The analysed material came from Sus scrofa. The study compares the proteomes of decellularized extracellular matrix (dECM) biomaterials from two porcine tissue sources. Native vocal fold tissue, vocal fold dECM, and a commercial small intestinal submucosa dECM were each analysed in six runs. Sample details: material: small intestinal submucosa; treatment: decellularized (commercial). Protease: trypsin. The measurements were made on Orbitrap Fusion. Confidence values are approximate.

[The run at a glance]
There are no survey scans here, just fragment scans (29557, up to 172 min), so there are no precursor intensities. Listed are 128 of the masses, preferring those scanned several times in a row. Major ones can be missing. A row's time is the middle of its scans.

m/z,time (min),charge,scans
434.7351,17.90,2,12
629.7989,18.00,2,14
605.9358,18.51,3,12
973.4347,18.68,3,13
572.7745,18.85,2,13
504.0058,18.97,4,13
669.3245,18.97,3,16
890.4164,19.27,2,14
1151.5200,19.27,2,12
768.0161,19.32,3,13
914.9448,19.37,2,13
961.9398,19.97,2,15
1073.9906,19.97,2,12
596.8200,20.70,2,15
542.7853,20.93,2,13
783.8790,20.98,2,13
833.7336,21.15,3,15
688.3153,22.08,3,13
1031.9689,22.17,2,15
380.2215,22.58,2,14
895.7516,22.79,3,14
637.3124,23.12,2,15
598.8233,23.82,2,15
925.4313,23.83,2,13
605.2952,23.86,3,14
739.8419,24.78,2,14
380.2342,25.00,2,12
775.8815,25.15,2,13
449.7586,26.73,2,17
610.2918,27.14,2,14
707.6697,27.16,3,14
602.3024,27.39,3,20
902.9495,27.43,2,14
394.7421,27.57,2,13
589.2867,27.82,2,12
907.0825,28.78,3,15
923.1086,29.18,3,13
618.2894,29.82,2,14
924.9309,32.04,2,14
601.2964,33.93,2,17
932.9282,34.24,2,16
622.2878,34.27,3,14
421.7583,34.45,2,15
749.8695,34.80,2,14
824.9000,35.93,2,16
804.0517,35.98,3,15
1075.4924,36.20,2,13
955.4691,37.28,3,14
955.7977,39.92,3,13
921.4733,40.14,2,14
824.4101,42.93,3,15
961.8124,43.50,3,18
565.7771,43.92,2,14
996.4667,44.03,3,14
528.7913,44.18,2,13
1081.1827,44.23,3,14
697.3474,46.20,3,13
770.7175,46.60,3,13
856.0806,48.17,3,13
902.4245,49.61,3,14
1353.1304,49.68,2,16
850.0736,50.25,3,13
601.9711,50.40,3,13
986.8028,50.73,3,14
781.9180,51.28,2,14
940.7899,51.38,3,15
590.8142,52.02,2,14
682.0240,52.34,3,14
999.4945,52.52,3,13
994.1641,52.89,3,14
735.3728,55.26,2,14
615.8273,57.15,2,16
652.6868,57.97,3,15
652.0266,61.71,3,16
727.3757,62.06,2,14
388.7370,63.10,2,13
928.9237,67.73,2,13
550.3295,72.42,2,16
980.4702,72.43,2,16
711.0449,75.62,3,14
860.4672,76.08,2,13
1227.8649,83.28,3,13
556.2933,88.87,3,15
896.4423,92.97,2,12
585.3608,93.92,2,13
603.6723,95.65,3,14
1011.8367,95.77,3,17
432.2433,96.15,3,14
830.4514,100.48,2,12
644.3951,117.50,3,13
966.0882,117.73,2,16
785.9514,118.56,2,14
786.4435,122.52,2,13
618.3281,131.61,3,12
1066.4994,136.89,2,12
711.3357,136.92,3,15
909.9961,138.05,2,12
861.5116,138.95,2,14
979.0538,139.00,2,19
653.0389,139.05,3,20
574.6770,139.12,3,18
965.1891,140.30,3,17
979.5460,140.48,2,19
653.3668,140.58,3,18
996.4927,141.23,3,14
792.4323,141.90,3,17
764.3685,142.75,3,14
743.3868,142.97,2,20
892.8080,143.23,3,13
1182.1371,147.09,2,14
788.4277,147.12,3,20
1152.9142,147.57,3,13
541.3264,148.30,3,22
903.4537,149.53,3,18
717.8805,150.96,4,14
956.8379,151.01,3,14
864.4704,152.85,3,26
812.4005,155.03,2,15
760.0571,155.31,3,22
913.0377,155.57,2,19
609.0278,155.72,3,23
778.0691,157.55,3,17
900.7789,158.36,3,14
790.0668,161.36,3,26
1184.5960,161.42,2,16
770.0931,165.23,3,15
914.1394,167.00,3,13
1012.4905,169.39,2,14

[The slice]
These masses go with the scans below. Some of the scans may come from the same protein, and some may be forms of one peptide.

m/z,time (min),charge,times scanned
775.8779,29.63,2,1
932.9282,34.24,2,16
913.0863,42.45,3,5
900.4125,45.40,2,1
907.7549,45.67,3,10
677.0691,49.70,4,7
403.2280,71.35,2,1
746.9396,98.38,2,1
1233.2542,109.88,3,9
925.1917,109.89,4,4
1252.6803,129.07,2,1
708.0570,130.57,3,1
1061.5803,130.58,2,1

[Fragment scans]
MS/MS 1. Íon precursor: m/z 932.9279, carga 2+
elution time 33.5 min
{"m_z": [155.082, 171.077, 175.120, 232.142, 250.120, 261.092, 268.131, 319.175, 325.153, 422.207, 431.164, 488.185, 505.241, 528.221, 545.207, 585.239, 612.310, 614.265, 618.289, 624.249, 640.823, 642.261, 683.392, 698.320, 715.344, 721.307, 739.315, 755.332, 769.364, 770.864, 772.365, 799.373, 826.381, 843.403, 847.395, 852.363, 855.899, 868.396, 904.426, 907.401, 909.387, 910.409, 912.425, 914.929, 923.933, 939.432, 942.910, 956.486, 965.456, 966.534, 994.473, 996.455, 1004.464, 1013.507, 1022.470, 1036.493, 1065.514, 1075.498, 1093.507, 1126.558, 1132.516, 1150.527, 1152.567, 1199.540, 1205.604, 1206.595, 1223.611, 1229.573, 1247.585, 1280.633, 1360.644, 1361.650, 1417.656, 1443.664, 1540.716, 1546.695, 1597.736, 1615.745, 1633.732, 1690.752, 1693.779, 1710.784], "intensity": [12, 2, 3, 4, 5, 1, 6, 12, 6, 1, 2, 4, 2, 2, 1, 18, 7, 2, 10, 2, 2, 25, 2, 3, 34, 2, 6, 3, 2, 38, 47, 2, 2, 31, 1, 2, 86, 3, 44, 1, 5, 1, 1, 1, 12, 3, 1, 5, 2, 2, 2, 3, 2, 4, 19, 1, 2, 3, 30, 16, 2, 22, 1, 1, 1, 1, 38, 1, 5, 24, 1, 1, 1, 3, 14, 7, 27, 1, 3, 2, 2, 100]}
Leading candidate: GPP[+15.9949]GP[+15.9949]M[+15.9949]GPP[+15.9949]GLAGPP[+15.9949]GESGR (90%)
Peak annotations:
| m/z | ion |
|---|---|
| 175.120 | y1 |
| 232.142 | y2 |
| 319.175 | y3 |
| 505.241 | y5 |
| 618.289 | y6 |
| 715.344 | y7 |
| 772.365 | y8 |
| 843.403 | y9 |
| 956.486 | y10 |
| 1013.507 | y11 |
| 1126.558 | y12 |
| 1223.611 | y13 |
| 612.310 | y13++ |
| 1280.633 | y14 |
| 640.823 | y14++ |
| 1540.716 | y16 |
| 770.864 | y16++ |
| 1597.736 | y17 |
| 799.373 | y17++ |
| 1710.784 | y18 |
| 855.899 | y18++ |
| 904.426 | y19++ |
| 155.082 | b2 |
| 268.131 | b3 |
| 325.153 | b4 |
| 585.239 | b6 |
| 642.261 | b7 |
| 739.315 | b8 |
| 852.363 | b9 |
| 909.387 | b10 |
| 1022.470 | b11 |
| 1093.507 | b12 |
| 1150.527 | b13 |
| 1247.585 | b14 |
| 1360.644 | b15 |
| 1417.656 | b16 |
| 1546.695 | b17 |
| 1633.732 | b18 |
| 1690.752 | b19 |
| 698.320 | y7-NH3 |
| 755.332 | y8-NH3 |
| 826.381 | y9-NH3 |
| 1205.604 | y13-H2O |
| 1206.595 | y13-NH3 |
| 250.120 | b3-H2O |
| 624.249 | b7-H2O |
| 721.307 | b8-H2O |
| 1004.464 | b11-H2O |
| 1075.498 | b12-H2O |
| 1132.516 | b13-H2O |
| 1229.573 | b14-H2O |
| 614.265 | a7 |
| 994.473 | a11 |
| 1065.514 | a12 |
| 923.933 | precursor-H2O++ |
| 171.077 | int(P[+15.9949]G) |
| 261.092 | int(P[+15.9949]M[+15.9949]) |
| 431.164 | int(P[+15.9949]GP[+15.9949]M[+15.9949]) |
| 488.185 | int(P[+15.9949]GP[+15.9949]M[+15.9949]G) |
| 528.221 | int(PP[+15.9949]GP[+15.9949]M[+15.9949]) |
| 1361.650 | b15 isotope |

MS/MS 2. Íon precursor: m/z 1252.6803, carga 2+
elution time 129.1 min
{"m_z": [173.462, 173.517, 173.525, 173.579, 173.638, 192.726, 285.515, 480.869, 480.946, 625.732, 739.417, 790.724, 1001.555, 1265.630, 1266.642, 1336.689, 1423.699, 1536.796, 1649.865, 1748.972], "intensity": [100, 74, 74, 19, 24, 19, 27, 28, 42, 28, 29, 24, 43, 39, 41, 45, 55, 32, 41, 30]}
Leading candidate: LNTSIQVVLLSATM[+31.9898]PTDVLEVTK (40%)
Peak annotations:
| m/z | ion |
|---|---|
| 1001.555 | y9 |
| 1265.630 | y11 |
| 1336.689 | y12 |
| 1423.699 | y13 |
| 1536.796 | y14 |
| 1649.865 | y15 |
| 1266.642 | y11 isotope |

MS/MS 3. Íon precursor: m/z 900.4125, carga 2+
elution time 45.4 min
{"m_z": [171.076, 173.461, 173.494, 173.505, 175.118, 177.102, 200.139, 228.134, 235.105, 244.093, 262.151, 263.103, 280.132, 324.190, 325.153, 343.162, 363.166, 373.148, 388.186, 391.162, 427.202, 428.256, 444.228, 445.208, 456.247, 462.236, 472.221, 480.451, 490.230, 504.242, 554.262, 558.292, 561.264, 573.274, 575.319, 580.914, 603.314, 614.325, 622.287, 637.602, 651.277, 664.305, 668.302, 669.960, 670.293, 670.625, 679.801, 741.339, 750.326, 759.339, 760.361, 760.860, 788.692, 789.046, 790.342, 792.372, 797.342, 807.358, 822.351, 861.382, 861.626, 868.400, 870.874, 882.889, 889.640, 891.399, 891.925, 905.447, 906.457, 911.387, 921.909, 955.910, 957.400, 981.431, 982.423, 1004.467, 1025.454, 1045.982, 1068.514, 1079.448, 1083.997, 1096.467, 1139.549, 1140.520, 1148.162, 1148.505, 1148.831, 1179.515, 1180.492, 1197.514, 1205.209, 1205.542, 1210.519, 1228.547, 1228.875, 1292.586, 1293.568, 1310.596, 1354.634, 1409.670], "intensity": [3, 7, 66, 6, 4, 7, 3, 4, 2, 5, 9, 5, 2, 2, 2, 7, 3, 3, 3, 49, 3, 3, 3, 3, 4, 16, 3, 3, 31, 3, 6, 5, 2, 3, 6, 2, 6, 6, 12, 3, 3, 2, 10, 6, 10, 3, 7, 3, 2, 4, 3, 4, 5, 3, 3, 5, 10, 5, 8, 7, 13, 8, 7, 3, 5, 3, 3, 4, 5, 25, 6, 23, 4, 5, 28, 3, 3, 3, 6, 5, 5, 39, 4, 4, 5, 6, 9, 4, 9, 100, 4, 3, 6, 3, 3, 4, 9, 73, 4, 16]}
Leading candidate: FDQVITNANENYESR (99%)
Peak annotations:
| m/z | ion |
|---|---|
| 175.118 | y1 |
| 262.151 | y2 |
| 554.262 | y4 |
| 668.302 | y5 |
| 797.342 | y6 |
| 911.387 | y7 |
| 982.423 | y8 |
| 1096.467 | y9 |
| 1197.514 | y10 |
| 1310.596 | y11 |
| 1409.670 | y12 |
| 263.103 | b2 |
| 391.162 | b3 |
| 490.230 | b4 |
| 603.314 | b5 |
| 651.277 | y5-NH3 |
| 1079.448 | y9-NH3 |
| 1179.515 | y10-H2O |
| 1180.492 | y10-NH3 |
| 1292.586 | y11-H2O |
| 1293.568 | y11-NH3 |
| 760.361 | y13-H2O++ |
| 760.860 | y13-NH3++ |
| 373.148 | b3-H2O |
| 472.221 | b4-H2O |
| 235.105 | a2 |
| 363.166 | a3 |
| 462.236 | a4 |
| 575.319 | a5 |
| 200.139 | int(QV-CO) |
| 228.134 | int(QV) |
| 244.093 | int(DQ) |
| 343.162 | int(DQV) |
| 456.247 | int(DQVI) |

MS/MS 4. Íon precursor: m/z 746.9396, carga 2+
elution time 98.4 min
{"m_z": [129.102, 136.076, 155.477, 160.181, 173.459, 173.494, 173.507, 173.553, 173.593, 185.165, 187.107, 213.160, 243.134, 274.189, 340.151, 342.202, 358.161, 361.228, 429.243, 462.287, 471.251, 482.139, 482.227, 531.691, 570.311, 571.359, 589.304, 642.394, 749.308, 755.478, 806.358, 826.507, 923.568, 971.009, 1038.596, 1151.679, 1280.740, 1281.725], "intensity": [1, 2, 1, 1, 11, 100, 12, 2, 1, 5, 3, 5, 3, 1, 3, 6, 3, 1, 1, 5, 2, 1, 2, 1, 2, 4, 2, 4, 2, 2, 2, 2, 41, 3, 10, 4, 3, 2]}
Leading candidate: VLELDPALAPIVSR (99%)
Peak annotations:
| m/z | ion |
|---|---|
| 571.359 | y5 |
| 642.394 | y6 |
| 755.478 | y7 |
| 826.507 | y8 |
| 923.568 | y9 |
| 462.287 | y9++ |
| 1038.596 | y10 |
| 1151.679 | y11 |
| 213.160 | b2 |
| 342.202 | b3 |
| 570.311 | b5 |
| 185.165 | a2 |
| 340.151 | int(ELD-H2O) |
| 358.161 | int(ELD) |

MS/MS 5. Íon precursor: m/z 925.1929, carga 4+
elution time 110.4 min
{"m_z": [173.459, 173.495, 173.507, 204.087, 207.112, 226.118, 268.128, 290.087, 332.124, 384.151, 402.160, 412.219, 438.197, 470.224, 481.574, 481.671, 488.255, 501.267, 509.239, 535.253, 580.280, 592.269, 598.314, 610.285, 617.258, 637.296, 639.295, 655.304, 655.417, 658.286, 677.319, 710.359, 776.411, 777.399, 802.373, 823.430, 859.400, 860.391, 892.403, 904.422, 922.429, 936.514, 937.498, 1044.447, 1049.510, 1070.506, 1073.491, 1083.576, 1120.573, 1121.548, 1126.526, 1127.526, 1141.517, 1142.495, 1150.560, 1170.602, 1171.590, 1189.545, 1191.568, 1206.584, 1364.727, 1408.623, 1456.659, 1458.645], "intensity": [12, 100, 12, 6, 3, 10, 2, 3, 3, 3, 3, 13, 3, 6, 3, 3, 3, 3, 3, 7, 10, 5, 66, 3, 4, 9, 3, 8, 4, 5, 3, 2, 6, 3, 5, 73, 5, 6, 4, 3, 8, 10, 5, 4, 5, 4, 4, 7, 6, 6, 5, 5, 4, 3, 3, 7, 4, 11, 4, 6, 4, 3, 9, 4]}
Leading candidate: TGDAGPVGPP[+15.9949]GP[+15.9949]PGPP[+15.9949]GP[+15.9949]PGPPSGGFDFSFLPQPPQEK (10%) or TGDAGPVGP[+15.9949]PGPP[+15.9949]GPP[+15.9949]GP[+15.9949]PGPPSGGFDFSFLPQPPQEK (10%) or TGDAGPVGP[+15.9949]PGP[+15.9949]PGPP[+15.9949]GPP[+15.9949]GPPSGGFDFSFLPQPPQEK (10%)
Peak annotations, assuming the first:
| m/z | ion |
|---|---|
| 501.267 | y4 |
| 598.314 | y5 |
| 823.430 | y7 |
| 412.219 | y7++ |
| 936.514 | y8 |
| 1083.576 | y9 |
| 1170.602 | y10 |
| 1121.548 | y21++ |
| 1206.584 | y23++ |
| 402.160 | b5 |
| 655.304 | b8 |
| 922.429 | b11 |
| 1189.545 | b14 |
| 1456.659 | b17 |
| 384.151 | b5-H2O |
| 580.280 | b7-H2O |
| 637.296 | b8-H2O |
| 904.422 | b11-H2O |
| 226.118 | int(PQ) |
| 268.128 | int(GPP[+15.9949]) |
| 438.197 | int(P[+15.9949]GP[+15.9949]PG) |
| 535.253 | int(PP[+15.9949]GP[+15.9949]PG) |

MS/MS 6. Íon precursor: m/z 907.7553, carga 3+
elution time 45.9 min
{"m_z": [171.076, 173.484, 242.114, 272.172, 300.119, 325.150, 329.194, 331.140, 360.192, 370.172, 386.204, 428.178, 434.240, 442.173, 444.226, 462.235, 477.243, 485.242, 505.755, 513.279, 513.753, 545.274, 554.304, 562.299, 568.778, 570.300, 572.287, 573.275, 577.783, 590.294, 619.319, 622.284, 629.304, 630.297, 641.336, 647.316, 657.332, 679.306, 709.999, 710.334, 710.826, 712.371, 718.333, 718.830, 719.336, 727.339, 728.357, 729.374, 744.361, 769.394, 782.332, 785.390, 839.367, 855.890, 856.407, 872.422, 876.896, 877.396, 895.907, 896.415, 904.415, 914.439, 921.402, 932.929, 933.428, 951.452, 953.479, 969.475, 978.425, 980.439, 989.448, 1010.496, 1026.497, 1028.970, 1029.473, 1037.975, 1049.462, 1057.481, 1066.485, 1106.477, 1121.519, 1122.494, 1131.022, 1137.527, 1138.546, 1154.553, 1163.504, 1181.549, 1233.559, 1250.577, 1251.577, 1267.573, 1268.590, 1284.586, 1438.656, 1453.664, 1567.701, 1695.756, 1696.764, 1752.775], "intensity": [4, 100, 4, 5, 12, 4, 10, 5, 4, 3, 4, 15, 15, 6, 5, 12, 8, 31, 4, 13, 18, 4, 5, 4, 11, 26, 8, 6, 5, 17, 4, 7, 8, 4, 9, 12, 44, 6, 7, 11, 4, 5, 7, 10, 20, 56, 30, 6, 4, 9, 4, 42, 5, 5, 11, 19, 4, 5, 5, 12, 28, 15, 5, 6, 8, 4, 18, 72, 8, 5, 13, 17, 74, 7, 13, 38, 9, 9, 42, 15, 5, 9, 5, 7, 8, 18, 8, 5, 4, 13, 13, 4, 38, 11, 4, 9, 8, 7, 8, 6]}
Leading candidate: GFSGLQGPP[+15.9949]GPP[+15.9949]GSP[+15.9949]GEQGPSGASGP[+15.9949]AGPR (75%)
Peak annotations:
| m/z | ion |
|---|---|
| 272.172 | y2 |
| 329.194 | y3 |
| 513.279 | y5 |
| 570.300 | y6 |
| 657.332 | y7 |
| 785.390 | y9 |
| 872.422 | y10 |
| 969.475 | y11 |
| 485.242 | y11++ |
| 1026.497 | y12 |
| 513.753 | y12++ |
| 1154.553 | y13 |
| 577.783 | y13++ |
| 1453.664 | y16 |
| 727.339 | y16++ |
| 855.890 | y19++ |
| 904.415 | y20++ |
| 932.929 | y21++ |
| 989.448 | y22++ |
| 1037.975 | y23++ |
| 1066.485 | y24++ |
| 462.235 | b5 |
| 590.294 | b6 |
| 647.316 | b7 |
| 744.361 | b8 |
| 914.439 | b10 |
| 1181.549 | b13 |
| 1268.590 | b14 |
| 1438.656 | b16 |
| 1567.701 | b17 |
| 1695.756 | b18 |
| 1752.775 | b19 |
| 1137.527 | y13-NH3 |
| 568.778 | y13-H2O++ |
| 718.333 | y16-H2O++ |
| 718.830 | y16-NH3++ |
| 895.907 | y20-NH3++ |
| 980.439 | y22-H2O++ |
| 1028.970 | y23-H2O++ |
| 1057.481 | y24-H2O++ |
| 1121.519 | y25-H2O++ |
| 331.140 | b4-H2O |
| 444.226 | b5-H2O |
| 572.287 | b6-H2O |
| 629.304 | b7-H2O |
| 1250.577 | b14-H2O |
| 434.240 | a5 |
| 562.299 | a6 |
| 619.319 | a7 |
| 171.076 | int(P[+15.9949]G) |
| 242.114 | int(GPS) |
| 300.119 | int(P[+15.9949]GE) |
| 325.150 | int(GPP[+15.9949]G) |
| 370.172 | int(QGPS) |
| 386.204 | int(SGLQ) |
| 428.178 | int(P[+15.9949]GEQ) |
| 933.428 | y21++ isotope |
| 1029.473 | y23-H2O++ isotope |
| 1251.577 | b14-H2O isotope |
| 1696.764 | b18 isotope |

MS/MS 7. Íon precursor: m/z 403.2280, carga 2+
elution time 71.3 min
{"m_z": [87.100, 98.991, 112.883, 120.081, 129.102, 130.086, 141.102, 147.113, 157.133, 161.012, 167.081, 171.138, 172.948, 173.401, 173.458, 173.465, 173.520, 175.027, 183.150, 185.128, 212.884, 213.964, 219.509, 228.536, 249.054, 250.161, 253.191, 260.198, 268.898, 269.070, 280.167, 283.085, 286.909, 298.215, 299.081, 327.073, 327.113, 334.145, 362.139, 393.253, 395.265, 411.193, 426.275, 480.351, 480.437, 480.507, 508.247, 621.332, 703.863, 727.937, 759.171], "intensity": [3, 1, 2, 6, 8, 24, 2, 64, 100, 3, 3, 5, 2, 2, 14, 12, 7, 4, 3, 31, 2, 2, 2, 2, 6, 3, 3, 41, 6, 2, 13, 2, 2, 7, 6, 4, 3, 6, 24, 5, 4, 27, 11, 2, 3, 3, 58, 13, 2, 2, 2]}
Leading candidate: AIIPC[+47.9847]IK (45%) or AILPC[+47.9847]IK (45%)
Peak annotations, assuming the first:
| m/z | ion |
|---|---|
| 147.113 | y1 |
| 260.198 | y2 |
| 411.193 | y3 |
| 508.247 | y4 |
| 621.332 | y5 |
| 185.128 | b2 |
| 298.215 | b3 |
| 395.265 | b4 |
| 129.102 | y1-H2O |
| 130.086 | y1-NH3 |
| 157.133 | a2 |
| 249.054 | int(PC[+47.9847]) |
| 362.139 | int(IPC[+47.9847]) |

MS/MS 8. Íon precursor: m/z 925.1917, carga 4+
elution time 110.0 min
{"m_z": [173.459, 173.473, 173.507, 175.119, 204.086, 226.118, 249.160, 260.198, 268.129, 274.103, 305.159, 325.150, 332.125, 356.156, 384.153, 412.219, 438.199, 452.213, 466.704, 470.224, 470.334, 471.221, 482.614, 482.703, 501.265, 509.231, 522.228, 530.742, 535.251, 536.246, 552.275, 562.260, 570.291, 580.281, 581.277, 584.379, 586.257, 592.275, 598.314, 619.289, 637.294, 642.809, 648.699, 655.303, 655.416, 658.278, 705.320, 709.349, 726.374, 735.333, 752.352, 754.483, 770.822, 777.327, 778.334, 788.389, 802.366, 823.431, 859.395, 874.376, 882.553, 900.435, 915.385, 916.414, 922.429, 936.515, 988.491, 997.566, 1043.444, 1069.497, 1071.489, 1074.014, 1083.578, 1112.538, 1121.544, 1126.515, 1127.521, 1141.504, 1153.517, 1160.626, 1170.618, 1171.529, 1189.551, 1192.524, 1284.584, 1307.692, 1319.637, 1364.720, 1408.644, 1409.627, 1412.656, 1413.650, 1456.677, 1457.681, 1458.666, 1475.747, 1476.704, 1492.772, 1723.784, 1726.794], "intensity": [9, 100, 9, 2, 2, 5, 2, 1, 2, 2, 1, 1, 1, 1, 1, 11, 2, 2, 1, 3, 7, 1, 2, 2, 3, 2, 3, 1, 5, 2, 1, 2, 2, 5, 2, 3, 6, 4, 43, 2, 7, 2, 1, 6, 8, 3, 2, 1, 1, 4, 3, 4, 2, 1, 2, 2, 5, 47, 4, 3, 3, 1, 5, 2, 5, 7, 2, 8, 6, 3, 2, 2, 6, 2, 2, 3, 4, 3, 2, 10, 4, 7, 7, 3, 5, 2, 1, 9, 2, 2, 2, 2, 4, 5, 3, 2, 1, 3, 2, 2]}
Leading candidate: TGDAGPVGPP[+15.9949]GPP[+15.9949]GP[+15.9949]PGP[+15.9949]PGPPSGGFDFSFLPQPPQEK (15%) or TGDAGPVGPP[+15.9949]GP[+15.9949]PGP[+15.9949]PGPP[+15.9949]GPPSGGFDFSFLPQPPQEK (15%) or TGDAGPVGPP[+15.9949]GP[+15.9949]PGPP[+15.9949]GP[+15.9949]PGPPSGGFDFSFLPQPPQEK (5%)
Peak annotations, assuming the first:
| m/z | ion |
|---|---|
| 501.265 | y4 |
| 598.314 | y5 |
| 726.374 | y6 |
| 823.431 | y7 |
| 412.219 | y7++ |
| 936.515 | y8 |
| 1083.578 | y9 |
| 1170.618 | y10 |
| 1121.544 | y21++ |
| 274.103 | b3 |
| 655.303 | b8 |
| 752.352 | b9 |
| 922.429 | b11 |
| 1189.551 | b14 |
| 1456.677 | b17 |
| 1723.784 | b20 |
| 709.349 | y6-NH3 |
| 1112.538 | y21-H2O++ |
| 1408.644 | y28-NH3++ |
| 384.153 | b5-H2O |
| 580.281 | b7-H2O |
| 637.294 | b8-H2O |
| 1171.529 | b14-H2O |
| 1284.584 | b15-H2O |
| 226.118 | int(AGP) |
| 268.129 | int(GPP[+15.9949]) |
| 325.150 | int(GPP[+15.9949]G) |
| 438.199 | int(P[+15.9949]GPP[+15.9949]G) |
| 452.213 | int(PPQE) |
| 535.251 | int(PP[+15.9949]GPP[+15.9949]G) |
| 1457.681 | b17 isotope |

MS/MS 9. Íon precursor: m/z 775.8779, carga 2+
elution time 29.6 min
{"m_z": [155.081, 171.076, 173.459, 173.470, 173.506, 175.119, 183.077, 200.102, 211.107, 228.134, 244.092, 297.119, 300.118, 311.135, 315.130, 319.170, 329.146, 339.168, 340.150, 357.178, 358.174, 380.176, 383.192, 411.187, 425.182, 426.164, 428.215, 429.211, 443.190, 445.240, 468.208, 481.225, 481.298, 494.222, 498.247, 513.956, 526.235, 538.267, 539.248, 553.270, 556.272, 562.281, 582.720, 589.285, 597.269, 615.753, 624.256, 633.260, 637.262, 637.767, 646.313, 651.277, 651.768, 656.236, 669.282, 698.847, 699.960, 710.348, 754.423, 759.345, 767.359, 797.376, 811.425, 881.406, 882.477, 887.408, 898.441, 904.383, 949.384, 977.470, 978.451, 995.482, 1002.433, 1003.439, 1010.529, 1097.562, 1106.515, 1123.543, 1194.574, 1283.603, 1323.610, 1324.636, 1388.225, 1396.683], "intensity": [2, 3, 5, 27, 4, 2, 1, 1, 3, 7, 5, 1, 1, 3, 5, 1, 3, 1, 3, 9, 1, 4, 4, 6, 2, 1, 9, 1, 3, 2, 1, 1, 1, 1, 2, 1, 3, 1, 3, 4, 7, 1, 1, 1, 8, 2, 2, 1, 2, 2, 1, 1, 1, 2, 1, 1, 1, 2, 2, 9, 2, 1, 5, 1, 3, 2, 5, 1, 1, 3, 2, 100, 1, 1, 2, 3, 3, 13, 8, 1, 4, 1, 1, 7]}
Leading candidate: LNEAQPSTIATSM[+31.9898]R (90%)
Peak annotations:
| m/z | ion |
|---|---|
| 175.119 | y1 |
| 425.182 | y3 |
| 526.235 | y4 |
| 597.269 | y5 |
| 710.348 | y6 |
| 898.441 | y8 |
| 995.482 | y9 |
| 498.247 | y9++ |
| 1123.543 | y10 |
| 562.281 | y10++ |
| 1194.574 | y11 |
| 1323.610 | y12 |
| 228.134 | b2 |
| 357.178 | b3 |
| 428.215 | b4 |
| 556.272 | b5 |
| 881.406 | y8-NH3 |
| 977.470 | y9-H2O |
| 978.451 | y9-NH3 |
| 1106.515 | y10-NH3 |
| 553.270 | y10-H2O++ |
| 589.285 | y11-NH3++ |
| 211.107 | b2-NH3 |
| 339.168 | b3-H2O |
| 340.150 | b3-NH3 |
| 411.187 | b4-NH3 |
| 538.267 | b5-H2O |
| 539.248 | b5-NH3 |
| 767.359 | precursor-NH3++ |
| 200.102 | int(AQ) |
| 244.092 | int(NE) |
| 297.119 | int(NEA-H2O) |
| 311.135 | int(EAQ-H2O) |
| 315.130 | int(NEA) |
| 329.146 | int(EAQ) |
| 443.190 | int(NEAQ) |

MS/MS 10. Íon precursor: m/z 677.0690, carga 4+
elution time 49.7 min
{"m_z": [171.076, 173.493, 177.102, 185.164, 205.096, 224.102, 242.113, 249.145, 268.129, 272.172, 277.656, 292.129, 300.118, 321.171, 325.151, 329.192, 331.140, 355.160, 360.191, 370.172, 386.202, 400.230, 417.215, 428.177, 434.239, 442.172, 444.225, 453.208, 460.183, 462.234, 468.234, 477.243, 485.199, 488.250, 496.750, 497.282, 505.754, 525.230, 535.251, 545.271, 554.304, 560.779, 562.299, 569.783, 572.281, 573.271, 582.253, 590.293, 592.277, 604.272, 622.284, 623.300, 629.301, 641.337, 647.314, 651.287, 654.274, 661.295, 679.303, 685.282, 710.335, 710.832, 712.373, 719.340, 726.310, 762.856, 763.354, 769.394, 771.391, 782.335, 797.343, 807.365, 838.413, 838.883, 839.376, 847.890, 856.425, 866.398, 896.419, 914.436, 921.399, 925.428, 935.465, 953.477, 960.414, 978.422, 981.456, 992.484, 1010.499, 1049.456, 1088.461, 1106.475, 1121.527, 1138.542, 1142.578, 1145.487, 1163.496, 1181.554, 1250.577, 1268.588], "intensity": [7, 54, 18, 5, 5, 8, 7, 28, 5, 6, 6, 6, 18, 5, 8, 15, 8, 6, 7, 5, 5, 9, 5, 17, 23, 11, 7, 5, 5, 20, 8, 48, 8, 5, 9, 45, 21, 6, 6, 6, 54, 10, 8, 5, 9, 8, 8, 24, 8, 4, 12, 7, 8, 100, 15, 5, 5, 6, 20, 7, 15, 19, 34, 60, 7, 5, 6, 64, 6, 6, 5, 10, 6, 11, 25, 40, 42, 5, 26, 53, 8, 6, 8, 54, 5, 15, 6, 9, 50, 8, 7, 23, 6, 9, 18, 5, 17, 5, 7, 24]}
Leading candidate: GFSGLQGPP[+15.9949]GPP[+15.9949]GSP[+15.9949]GEQGPSGASGPAGPR (70%)
Peak annotations:
| m/z | ion |
|---|---|
| 272.172 | y2 |
| 329.192 | y3 |
| 400.230 | y4 |
| 497.282 | y5 |
| 249.145 | y5++ |
| 554.304 | y6 |
| 277.656 | y6++ |
| 641.337 | y7 |
| 321.171 | y7++ |
| 712.373 | y8 |
| 769.394 | y9 |
| 856.425 | y10 |
| 953.477 | y11 |
| 477.243 | y11++ |
| 1010.499 | y12 |
| 505.754 | y12++ |
| 569.783 | y13++ |
| 719.340 | y16++ |
| 762.856 | y17++ |
| 847.890 | y19++ |
| 896.419 | y20++ |
| 981.456 | y22++ |
| 205.096 | b2 |
| 292.129 | b3 |
| 462.234 | b5 |
| 590.293 | b6 |
| 647.314 | b7 |
| 914.436 | b10 |
| 1181.554 | b13 |
| 1268.588 | b14 |
| 838.413 | y10-H2O |
| 935.465 | y11-H2O |
| 468.234 | y11-H2O++ |
| 992.484 | y12-H2O |
| 496.750 | y12-H2O++ |
| 1121.527 | y13-NH3 |
| 560.779 | y13-H2O++ |
| 710.335 | y16-H2O++ |
| 710.832 | y16-NH3++ |
| 838.883 | y19-H2O++ |
| 839.376 | y19-NH3++ |
| 331.140 | b4-H2O |
| 444.225 | b5-H2O |
| 572.281 | b6-H2O |
| 573.271 | b6-NH3 |
| 629.301 | b7-H2O |
| 1250.577 | b14-H2O |
| 177.102 | a2 |
| 434.239 | a5 |
| 562.299 | a6 |
| 171.076 | int(P[+15.9949]G) |
| 224.102 | int(GPS-H2O) |
| 242.113 | int(GPS) |
| 268.129 | int(GPP[+15.9949]) |
| 300.118 | int(P[+15.9949]GE) |
| 325.151 | int(GPP[+15.9949]G) |
| 355.160 | int(PP[+15.9949]GS) |
| 370.172 | int(QGPS) |
| 386.202 | int(SGLQ) |
| 428.177 | int(P[+15.9949]GEQ) |
| 485.199 | int(P[+15.9949]GEQG) |
| 525.230 | int(P[+15.9949]GPP[+15.9949]GS) |
| 535.251 | int(PP[+15.9949]GPP[+15.9949]G) |
| 582.253 | int(P[+15.9949]GEQGP) |
| 763.354 | y17++ isotope |

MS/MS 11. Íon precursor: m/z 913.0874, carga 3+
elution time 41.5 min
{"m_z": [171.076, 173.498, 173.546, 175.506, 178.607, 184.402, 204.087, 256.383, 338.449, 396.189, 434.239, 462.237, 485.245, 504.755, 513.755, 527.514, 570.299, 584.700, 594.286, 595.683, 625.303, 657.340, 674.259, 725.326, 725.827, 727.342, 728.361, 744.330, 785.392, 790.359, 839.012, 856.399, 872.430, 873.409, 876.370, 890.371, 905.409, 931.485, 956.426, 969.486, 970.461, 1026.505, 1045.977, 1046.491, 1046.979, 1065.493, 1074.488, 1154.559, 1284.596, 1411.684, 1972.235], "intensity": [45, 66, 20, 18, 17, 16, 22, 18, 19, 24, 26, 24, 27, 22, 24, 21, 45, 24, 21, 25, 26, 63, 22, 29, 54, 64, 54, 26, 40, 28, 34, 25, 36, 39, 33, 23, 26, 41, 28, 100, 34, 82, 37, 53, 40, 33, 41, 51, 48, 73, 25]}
Leading candidate: GFSGLQGPP[+15.9949]GP[+15.9949]P[+15.9949]GSP[+15.9949]GEQGPSGASGP[+15.9949]AGPR (10%) or GFSGLQGPP[+15.9949]GP[+15.9949]P[+15.9949]GSP[+15.9949]GEQGPSGASGPAGP[+15.9949]R (10%) or GFSGLQGP[+15.9949]P[+15.9949]GPP[+15.9949]GSP[+15.9949]GEQGPSGASGP[+15.9949]AGPR (10%) or GFSGLQGP[+15.9949]P[+15.9949]GPP[+15.9949]GSP[+15.9949]GEQGPSGASGPAGP[+15.9949]R (10%)
Peak annotations, assuming the first:
| m/z | ion |
|---|---|
| 570.299 | y6 |
| 657.340 | y7 |
| 728.361 | y8 |
| 785.392 | y9 |
| 872.430 | y10 |
| 969.486 | y11 |
| 485.245 | y11++ |
| 1026.505 | y12 |
| 513.755 | y12++ |
| 1154.559 | y13 |
| 727.342 | y16++ |
| 1045.977 | y23++ |
| 1074.488 | y24++ |
| 462.237 | b5 |
| 1284.596 | b14 |
| 504.755 | y12-H2O++ |
| 790.359 | y18-H2O++ |
| 1065.493 | y24-H2O++ |
| 434.239 | a5 |
| 171.076 | int(P[+15.9949]G) |
| 396.189 | int(QGPP[+15.9949]) |

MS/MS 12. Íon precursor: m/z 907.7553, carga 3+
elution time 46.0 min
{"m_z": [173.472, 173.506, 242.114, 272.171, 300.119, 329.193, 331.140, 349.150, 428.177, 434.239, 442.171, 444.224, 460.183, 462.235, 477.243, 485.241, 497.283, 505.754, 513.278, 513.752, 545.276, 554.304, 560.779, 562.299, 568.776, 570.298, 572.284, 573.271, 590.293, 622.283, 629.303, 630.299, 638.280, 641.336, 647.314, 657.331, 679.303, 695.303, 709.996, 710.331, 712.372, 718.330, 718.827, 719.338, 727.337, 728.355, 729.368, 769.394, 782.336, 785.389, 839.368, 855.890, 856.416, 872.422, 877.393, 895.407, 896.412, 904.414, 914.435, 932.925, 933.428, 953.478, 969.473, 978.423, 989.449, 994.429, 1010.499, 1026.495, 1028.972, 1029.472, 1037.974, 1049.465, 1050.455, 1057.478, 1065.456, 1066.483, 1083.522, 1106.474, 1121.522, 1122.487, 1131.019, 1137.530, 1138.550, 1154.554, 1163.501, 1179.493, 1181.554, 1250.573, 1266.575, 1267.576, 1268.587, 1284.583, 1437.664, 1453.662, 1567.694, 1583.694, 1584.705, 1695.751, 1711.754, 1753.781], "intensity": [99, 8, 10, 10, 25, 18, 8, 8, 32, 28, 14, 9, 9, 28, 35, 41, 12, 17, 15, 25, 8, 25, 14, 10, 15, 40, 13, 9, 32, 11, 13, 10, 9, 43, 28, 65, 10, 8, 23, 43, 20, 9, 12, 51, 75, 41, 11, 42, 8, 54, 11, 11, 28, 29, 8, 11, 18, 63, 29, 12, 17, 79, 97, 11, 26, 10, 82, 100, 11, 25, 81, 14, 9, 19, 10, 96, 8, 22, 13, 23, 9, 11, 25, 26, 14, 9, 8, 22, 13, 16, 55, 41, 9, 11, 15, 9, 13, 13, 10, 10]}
Leading candidate: GFSGLQGPP[+15.9949]GPP[+15.9949]GSP[+15.9949]GEQGPSGASGP[+15.9949]AGPR (35%) or GFSGLQGPP[+15.9949]GPP[+15.9949]GSP[+15.9949]GEQGP[+15.9949]SGASGPAGPR (35%)
Peak annotations, assuming the first:
| m/z | ion |
|---|---|
| 272.171 | y2 |
| 329.193 | y3 |
| 513.278 | y5 |
| 570.298 | y6 |
| 657.331 | y7 |
| 785.389 | y9 |
| 872.422 | y10 |
| 969.473 | y11 |
| 485.241 | y11++ |
| 1026.495 | y12 |
| 513.752 | y12++ |
| 1154.554 | y13 |
| 1453.662 | y16 |
| 727.337 | y16++ |
| 855.890 | y19++ |
| 904.414 | y20++ |
| 932.925 | y21++ |
| 989.449 | y22++ |
| 1037.974 | y23++ |
| 1066.483 | y24++ |
| 349.150 | b4 |
| 462.235 | b5 |
| 590.293 | b6 |
| 647.314 | b7 |
| 914.435 | b10 |
| 1181.554 | b13 |
| 1268.587 | b14 |
| 1567.694 | b17 |
| 1695.751 | b18 |
| 1137.530 | y13-NH3 |
| 568.776 | y13-H2O++ |
| 1266.575 | y14-NH3 |
| 718.330 | y16-H2O++ |
| 718.827 | y16-NH3++ |
| 895.407 | y20-H2O++ |
| 1028.972 | y23-H2O++ |
| 1057.478 | y24-H2O++ |
| 331.140 | b4-H2O |
| 444.224 | b5-H2O |
| 572.284 | b6-H2O |
| 573.271 | b6-NH3 |
| 629.303 | b7-H2O |
| 1250.573 | b14-H2O |
| 434.239 | a5 |
| 562.299 | a6 |
| 242.114 | int(GPS) |
| 300.119 | int(P[+15.9949]GE) |
| 428.177 | int(P[+15.9949]GEQ) |
| 933.428 | y21++ isotope |
| 1029.472 | y23-H2O++ isotope |
| 1267.576 | y14-NH3 isotope |

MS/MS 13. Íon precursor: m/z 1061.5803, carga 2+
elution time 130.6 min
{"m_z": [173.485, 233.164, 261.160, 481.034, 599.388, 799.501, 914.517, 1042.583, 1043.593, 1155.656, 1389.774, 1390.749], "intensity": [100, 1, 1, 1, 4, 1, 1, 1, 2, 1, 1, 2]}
Leading candidate: LFVGSTQSFLQDSLPTLLR (90%)
Peak annotations:
| m/z | ion |
|---|---|
| 599.388 | y5 |
| 799.501 | y7 |
| 914.517 | y8 |
| 1042.583 | y9 |
| 1155.656 | y10 |
| 1389.774 | y12 |
| 261.160 | b2 |
| 233.164 | a2 |

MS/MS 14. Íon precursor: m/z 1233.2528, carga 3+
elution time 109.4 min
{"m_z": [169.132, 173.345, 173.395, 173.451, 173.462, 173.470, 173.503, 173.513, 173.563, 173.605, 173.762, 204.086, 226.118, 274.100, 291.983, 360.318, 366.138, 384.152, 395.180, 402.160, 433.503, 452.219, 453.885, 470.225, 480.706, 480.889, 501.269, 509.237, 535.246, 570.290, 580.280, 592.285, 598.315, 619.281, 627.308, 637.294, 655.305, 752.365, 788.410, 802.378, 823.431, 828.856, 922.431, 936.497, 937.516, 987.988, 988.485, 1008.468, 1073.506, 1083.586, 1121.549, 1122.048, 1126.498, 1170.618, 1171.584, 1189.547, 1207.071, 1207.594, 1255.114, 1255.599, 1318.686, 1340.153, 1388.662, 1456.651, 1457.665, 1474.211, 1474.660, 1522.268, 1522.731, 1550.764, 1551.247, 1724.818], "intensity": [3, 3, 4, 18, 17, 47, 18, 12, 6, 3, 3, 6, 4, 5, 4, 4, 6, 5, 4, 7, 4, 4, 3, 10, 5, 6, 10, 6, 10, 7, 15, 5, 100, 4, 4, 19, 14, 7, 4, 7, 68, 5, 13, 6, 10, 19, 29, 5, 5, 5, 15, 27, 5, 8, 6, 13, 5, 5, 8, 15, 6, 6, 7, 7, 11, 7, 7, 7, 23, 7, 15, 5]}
Leading candidate: TGDAGPVGPP[+15.9949]GPP[+15.9949]GPP[+15.9949]GP[+15.9949]PGPPSGGFDFSFLPQPPQEK (20%) or TGDAGPVGPP[+15.9949]GPP[+15.9949]GP[+15.9949]PGPP[+15.9949]GPPSGGFDFSFLPQPPQEK (20%)
Peak annotations, assuming the first:
| m/z | ion |
|---|---|
| 501.269 | y4 |
| 598.315 | y5 |
| 823.431 | y7 |
| 936.497 | y8 |
| 1083.586 | y9 |
| 1170.618 | y10 |
| 987.988 | y18++ |
| 1121.549 | y21++ |
| 1255.114 | y24++ |
| 1340.153 | y26++ |
| 1388.662 | y27++ |
| 1550.764 | y31++ |
| 274.100 | b3 |
| 402.160 | b5 |
| 655.305 | b8 |
| 752.365 | b9 |
| 922.431 | b11 |
| 1189.547 | b14 |
| 1456.651 | b17 |
| 384.152 | b5-H2O |
| 580.280 | b7-H2O |
| 637.294 | b8-H2O |
| 627.308 | a8 |
| 226.118 | int(PQ) |
| 988.485 | y18++ isotope |
| 1122.048 | y21++ isotope |
| 1457.665 | b17 isotope |

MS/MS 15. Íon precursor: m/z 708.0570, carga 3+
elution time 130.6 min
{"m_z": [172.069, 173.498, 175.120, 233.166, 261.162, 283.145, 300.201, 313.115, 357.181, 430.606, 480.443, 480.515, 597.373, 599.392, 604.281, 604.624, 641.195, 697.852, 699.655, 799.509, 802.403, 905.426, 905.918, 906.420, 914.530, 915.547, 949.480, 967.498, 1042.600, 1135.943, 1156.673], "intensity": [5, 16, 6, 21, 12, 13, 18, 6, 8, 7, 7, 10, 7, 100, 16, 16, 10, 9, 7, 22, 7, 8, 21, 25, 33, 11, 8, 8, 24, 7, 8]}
The same neutral mass as scan 13, in a different charge state and at about the same time. Shared peaks include scan 13's b2, y5, y7, y8 and y9.
Leading candidate: LFVGSTQSFLQDSLPTLLR (90%)
Peak annotations:
| m/z | ion |
|---|---|
| 175.120 | y1 |
| 599.392 | y5 |
| 300.201 | y5++ |
| 799.509 | y7 |
| 914.530 | y8 |
| 1042.600 | y9 |
| 261.162 | b2 |
| 967.498 | b9 |
| 802.403 | b8-H2O |
| 949.480 | b9-H2O |
| 233.166 | a2 |
| 357.181 | int(LQD) |

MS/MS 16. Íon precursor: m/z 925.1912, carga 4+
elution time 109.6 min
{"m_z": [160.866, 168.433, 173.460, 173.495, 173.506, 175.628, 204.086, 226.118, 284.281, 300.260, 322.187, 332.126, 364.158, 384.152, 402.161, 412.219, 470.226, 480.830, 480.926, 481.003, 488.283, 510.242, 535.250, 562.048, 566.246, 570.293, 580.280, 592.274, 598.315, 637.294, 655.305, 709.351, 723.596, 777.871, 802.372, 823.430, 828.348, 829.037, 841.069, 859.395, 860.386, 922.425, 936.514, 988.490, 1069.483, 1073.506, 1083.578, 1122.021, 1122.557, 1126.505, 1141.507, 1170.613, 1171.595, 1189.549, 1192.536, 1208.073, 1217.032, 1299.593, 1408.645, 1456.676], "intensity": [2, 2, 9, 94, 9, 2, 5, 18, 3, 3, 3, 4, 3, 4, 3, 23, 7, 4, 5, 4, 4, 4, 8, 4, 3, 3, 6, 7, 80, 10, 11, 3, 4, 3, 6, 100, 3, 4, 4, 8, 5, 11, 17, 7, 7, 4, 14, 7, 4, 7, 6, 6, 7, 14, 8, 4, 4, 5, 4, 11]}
Leading candidate: TGDAGPVGPP[+15.9949]GPP[+15.9949]GP[+15.9949]PGP[+15.9949]PGPPSGGFDFSFLPQPPQEK (10%) or TGDAGPVGP[+15.9949]PGPP[+15.9949]GPP[+15.9949]GP[+15.9949]PGPPSGGFDFSFLPQPPQEK (10%) or TGDAGPVGP[+15.9949]PGPP[+15.9949]GP[+15.9949]PGPP[+15.9949]GPPSGGFDFSFLPQPPQEK (10%)
Peak annotations, assuming the first:
| m/z | ion |
|---|---|
| 598.315 | y5 |
| 823.430 | y7 |
| 412.219 | y7++ |
| 936.514 | y8 |
| 1083.578 | y9 |
| 1170.613 | y10 |
| 402.161 | b5 |
| 655.305 | b8 |
| 922.425 | b11 |
| 1189.549 | b14 |
| 1456.676 | b17 |
| 709.351 | y6-NH3 |
| 384.152 | b5-H2O |
| 637.294 | b8-H2O |
| 226.118 | int(PQ) |
| 535.250 | int(PP[+15.9949]GPP[+15.9949]G) |

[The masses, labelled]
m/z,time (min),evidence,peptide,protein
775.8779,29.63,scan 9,LNEAQPSTIATSM[+31.9898]R,EIF6
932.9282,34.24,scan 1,GPP[+15.9949]GP[+15.9949]M[+15.9949]GPP[+15.9949]GLAGPP[+15.9949]GESGR,COL1A1
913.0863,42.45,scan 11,GFSGLQGPP[+15.9949]GP[+15.9949]P[+15.9949]GSP[+15.9949]GEQGPSGASGP[+15.9949]AGPR (only a guess),"COL1A1, if the peptide is right"
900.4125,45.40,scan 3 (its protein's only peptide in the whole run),FDQVITNANENYESR,C1QB (rests on one peptide)
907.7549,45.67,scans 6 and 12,GFSGLQGPP[+15.9949]GPP[+15.9949]GSP[+15.9949]GEQGPSGASGP[+15.9949]AGPR (uncertain),"COL1A1, if the peptide is right"
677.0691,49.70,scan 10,GFSGLQGPP[+15.9949]GPP[+15.9949]GSP[+15.9949]GEQGPSGASGPAGPR (uncertain),"COL1A1, if the peptide is right"
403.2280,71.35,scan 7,AIIPC[+47.9847]IK (I or L uncertain),RNA helicase (A0A8D1XGK8)
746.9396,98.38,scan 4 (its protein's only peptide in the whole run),VLELDPALAPIVSR,AIP (rests on one peptide)
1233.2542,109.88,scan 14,TGDAGPVGPP[+15.9949]GPP[+15.9949]GPP[+15.9949]GP[+15.9949]PGPPSGGFDFSFLPQPPQEK (only a guess),"COL1A1, if the peptide is right"
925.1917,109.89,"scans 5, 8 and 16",TGDAGPVGPP[+15.9949]GPP[+15.9949]GP[+15.9949]PGP[+15.9949]PGPPSGGFDFSFLPQPPQEK (only a guess),"COL1A1, if the peptide is right"
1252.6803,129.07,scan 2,LNTSIQVVLLSATM[+31.9898]PTDVLEVTK (only a guess),"RNA helicase (A0A8D1XGK8), if the peptide is right"
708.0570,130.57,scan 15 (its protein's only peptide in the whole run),LFVGSTQSFLQDSLPTLLR,Hemicentin-2 (A0A8D1UTX6) (rests on one peptide)
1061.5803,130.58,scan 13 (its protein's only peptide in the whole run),LFVGSTQSFLQDSLPTLLR,Hemicentin-2 (A0A8D1UTX6) (rests on one peptide)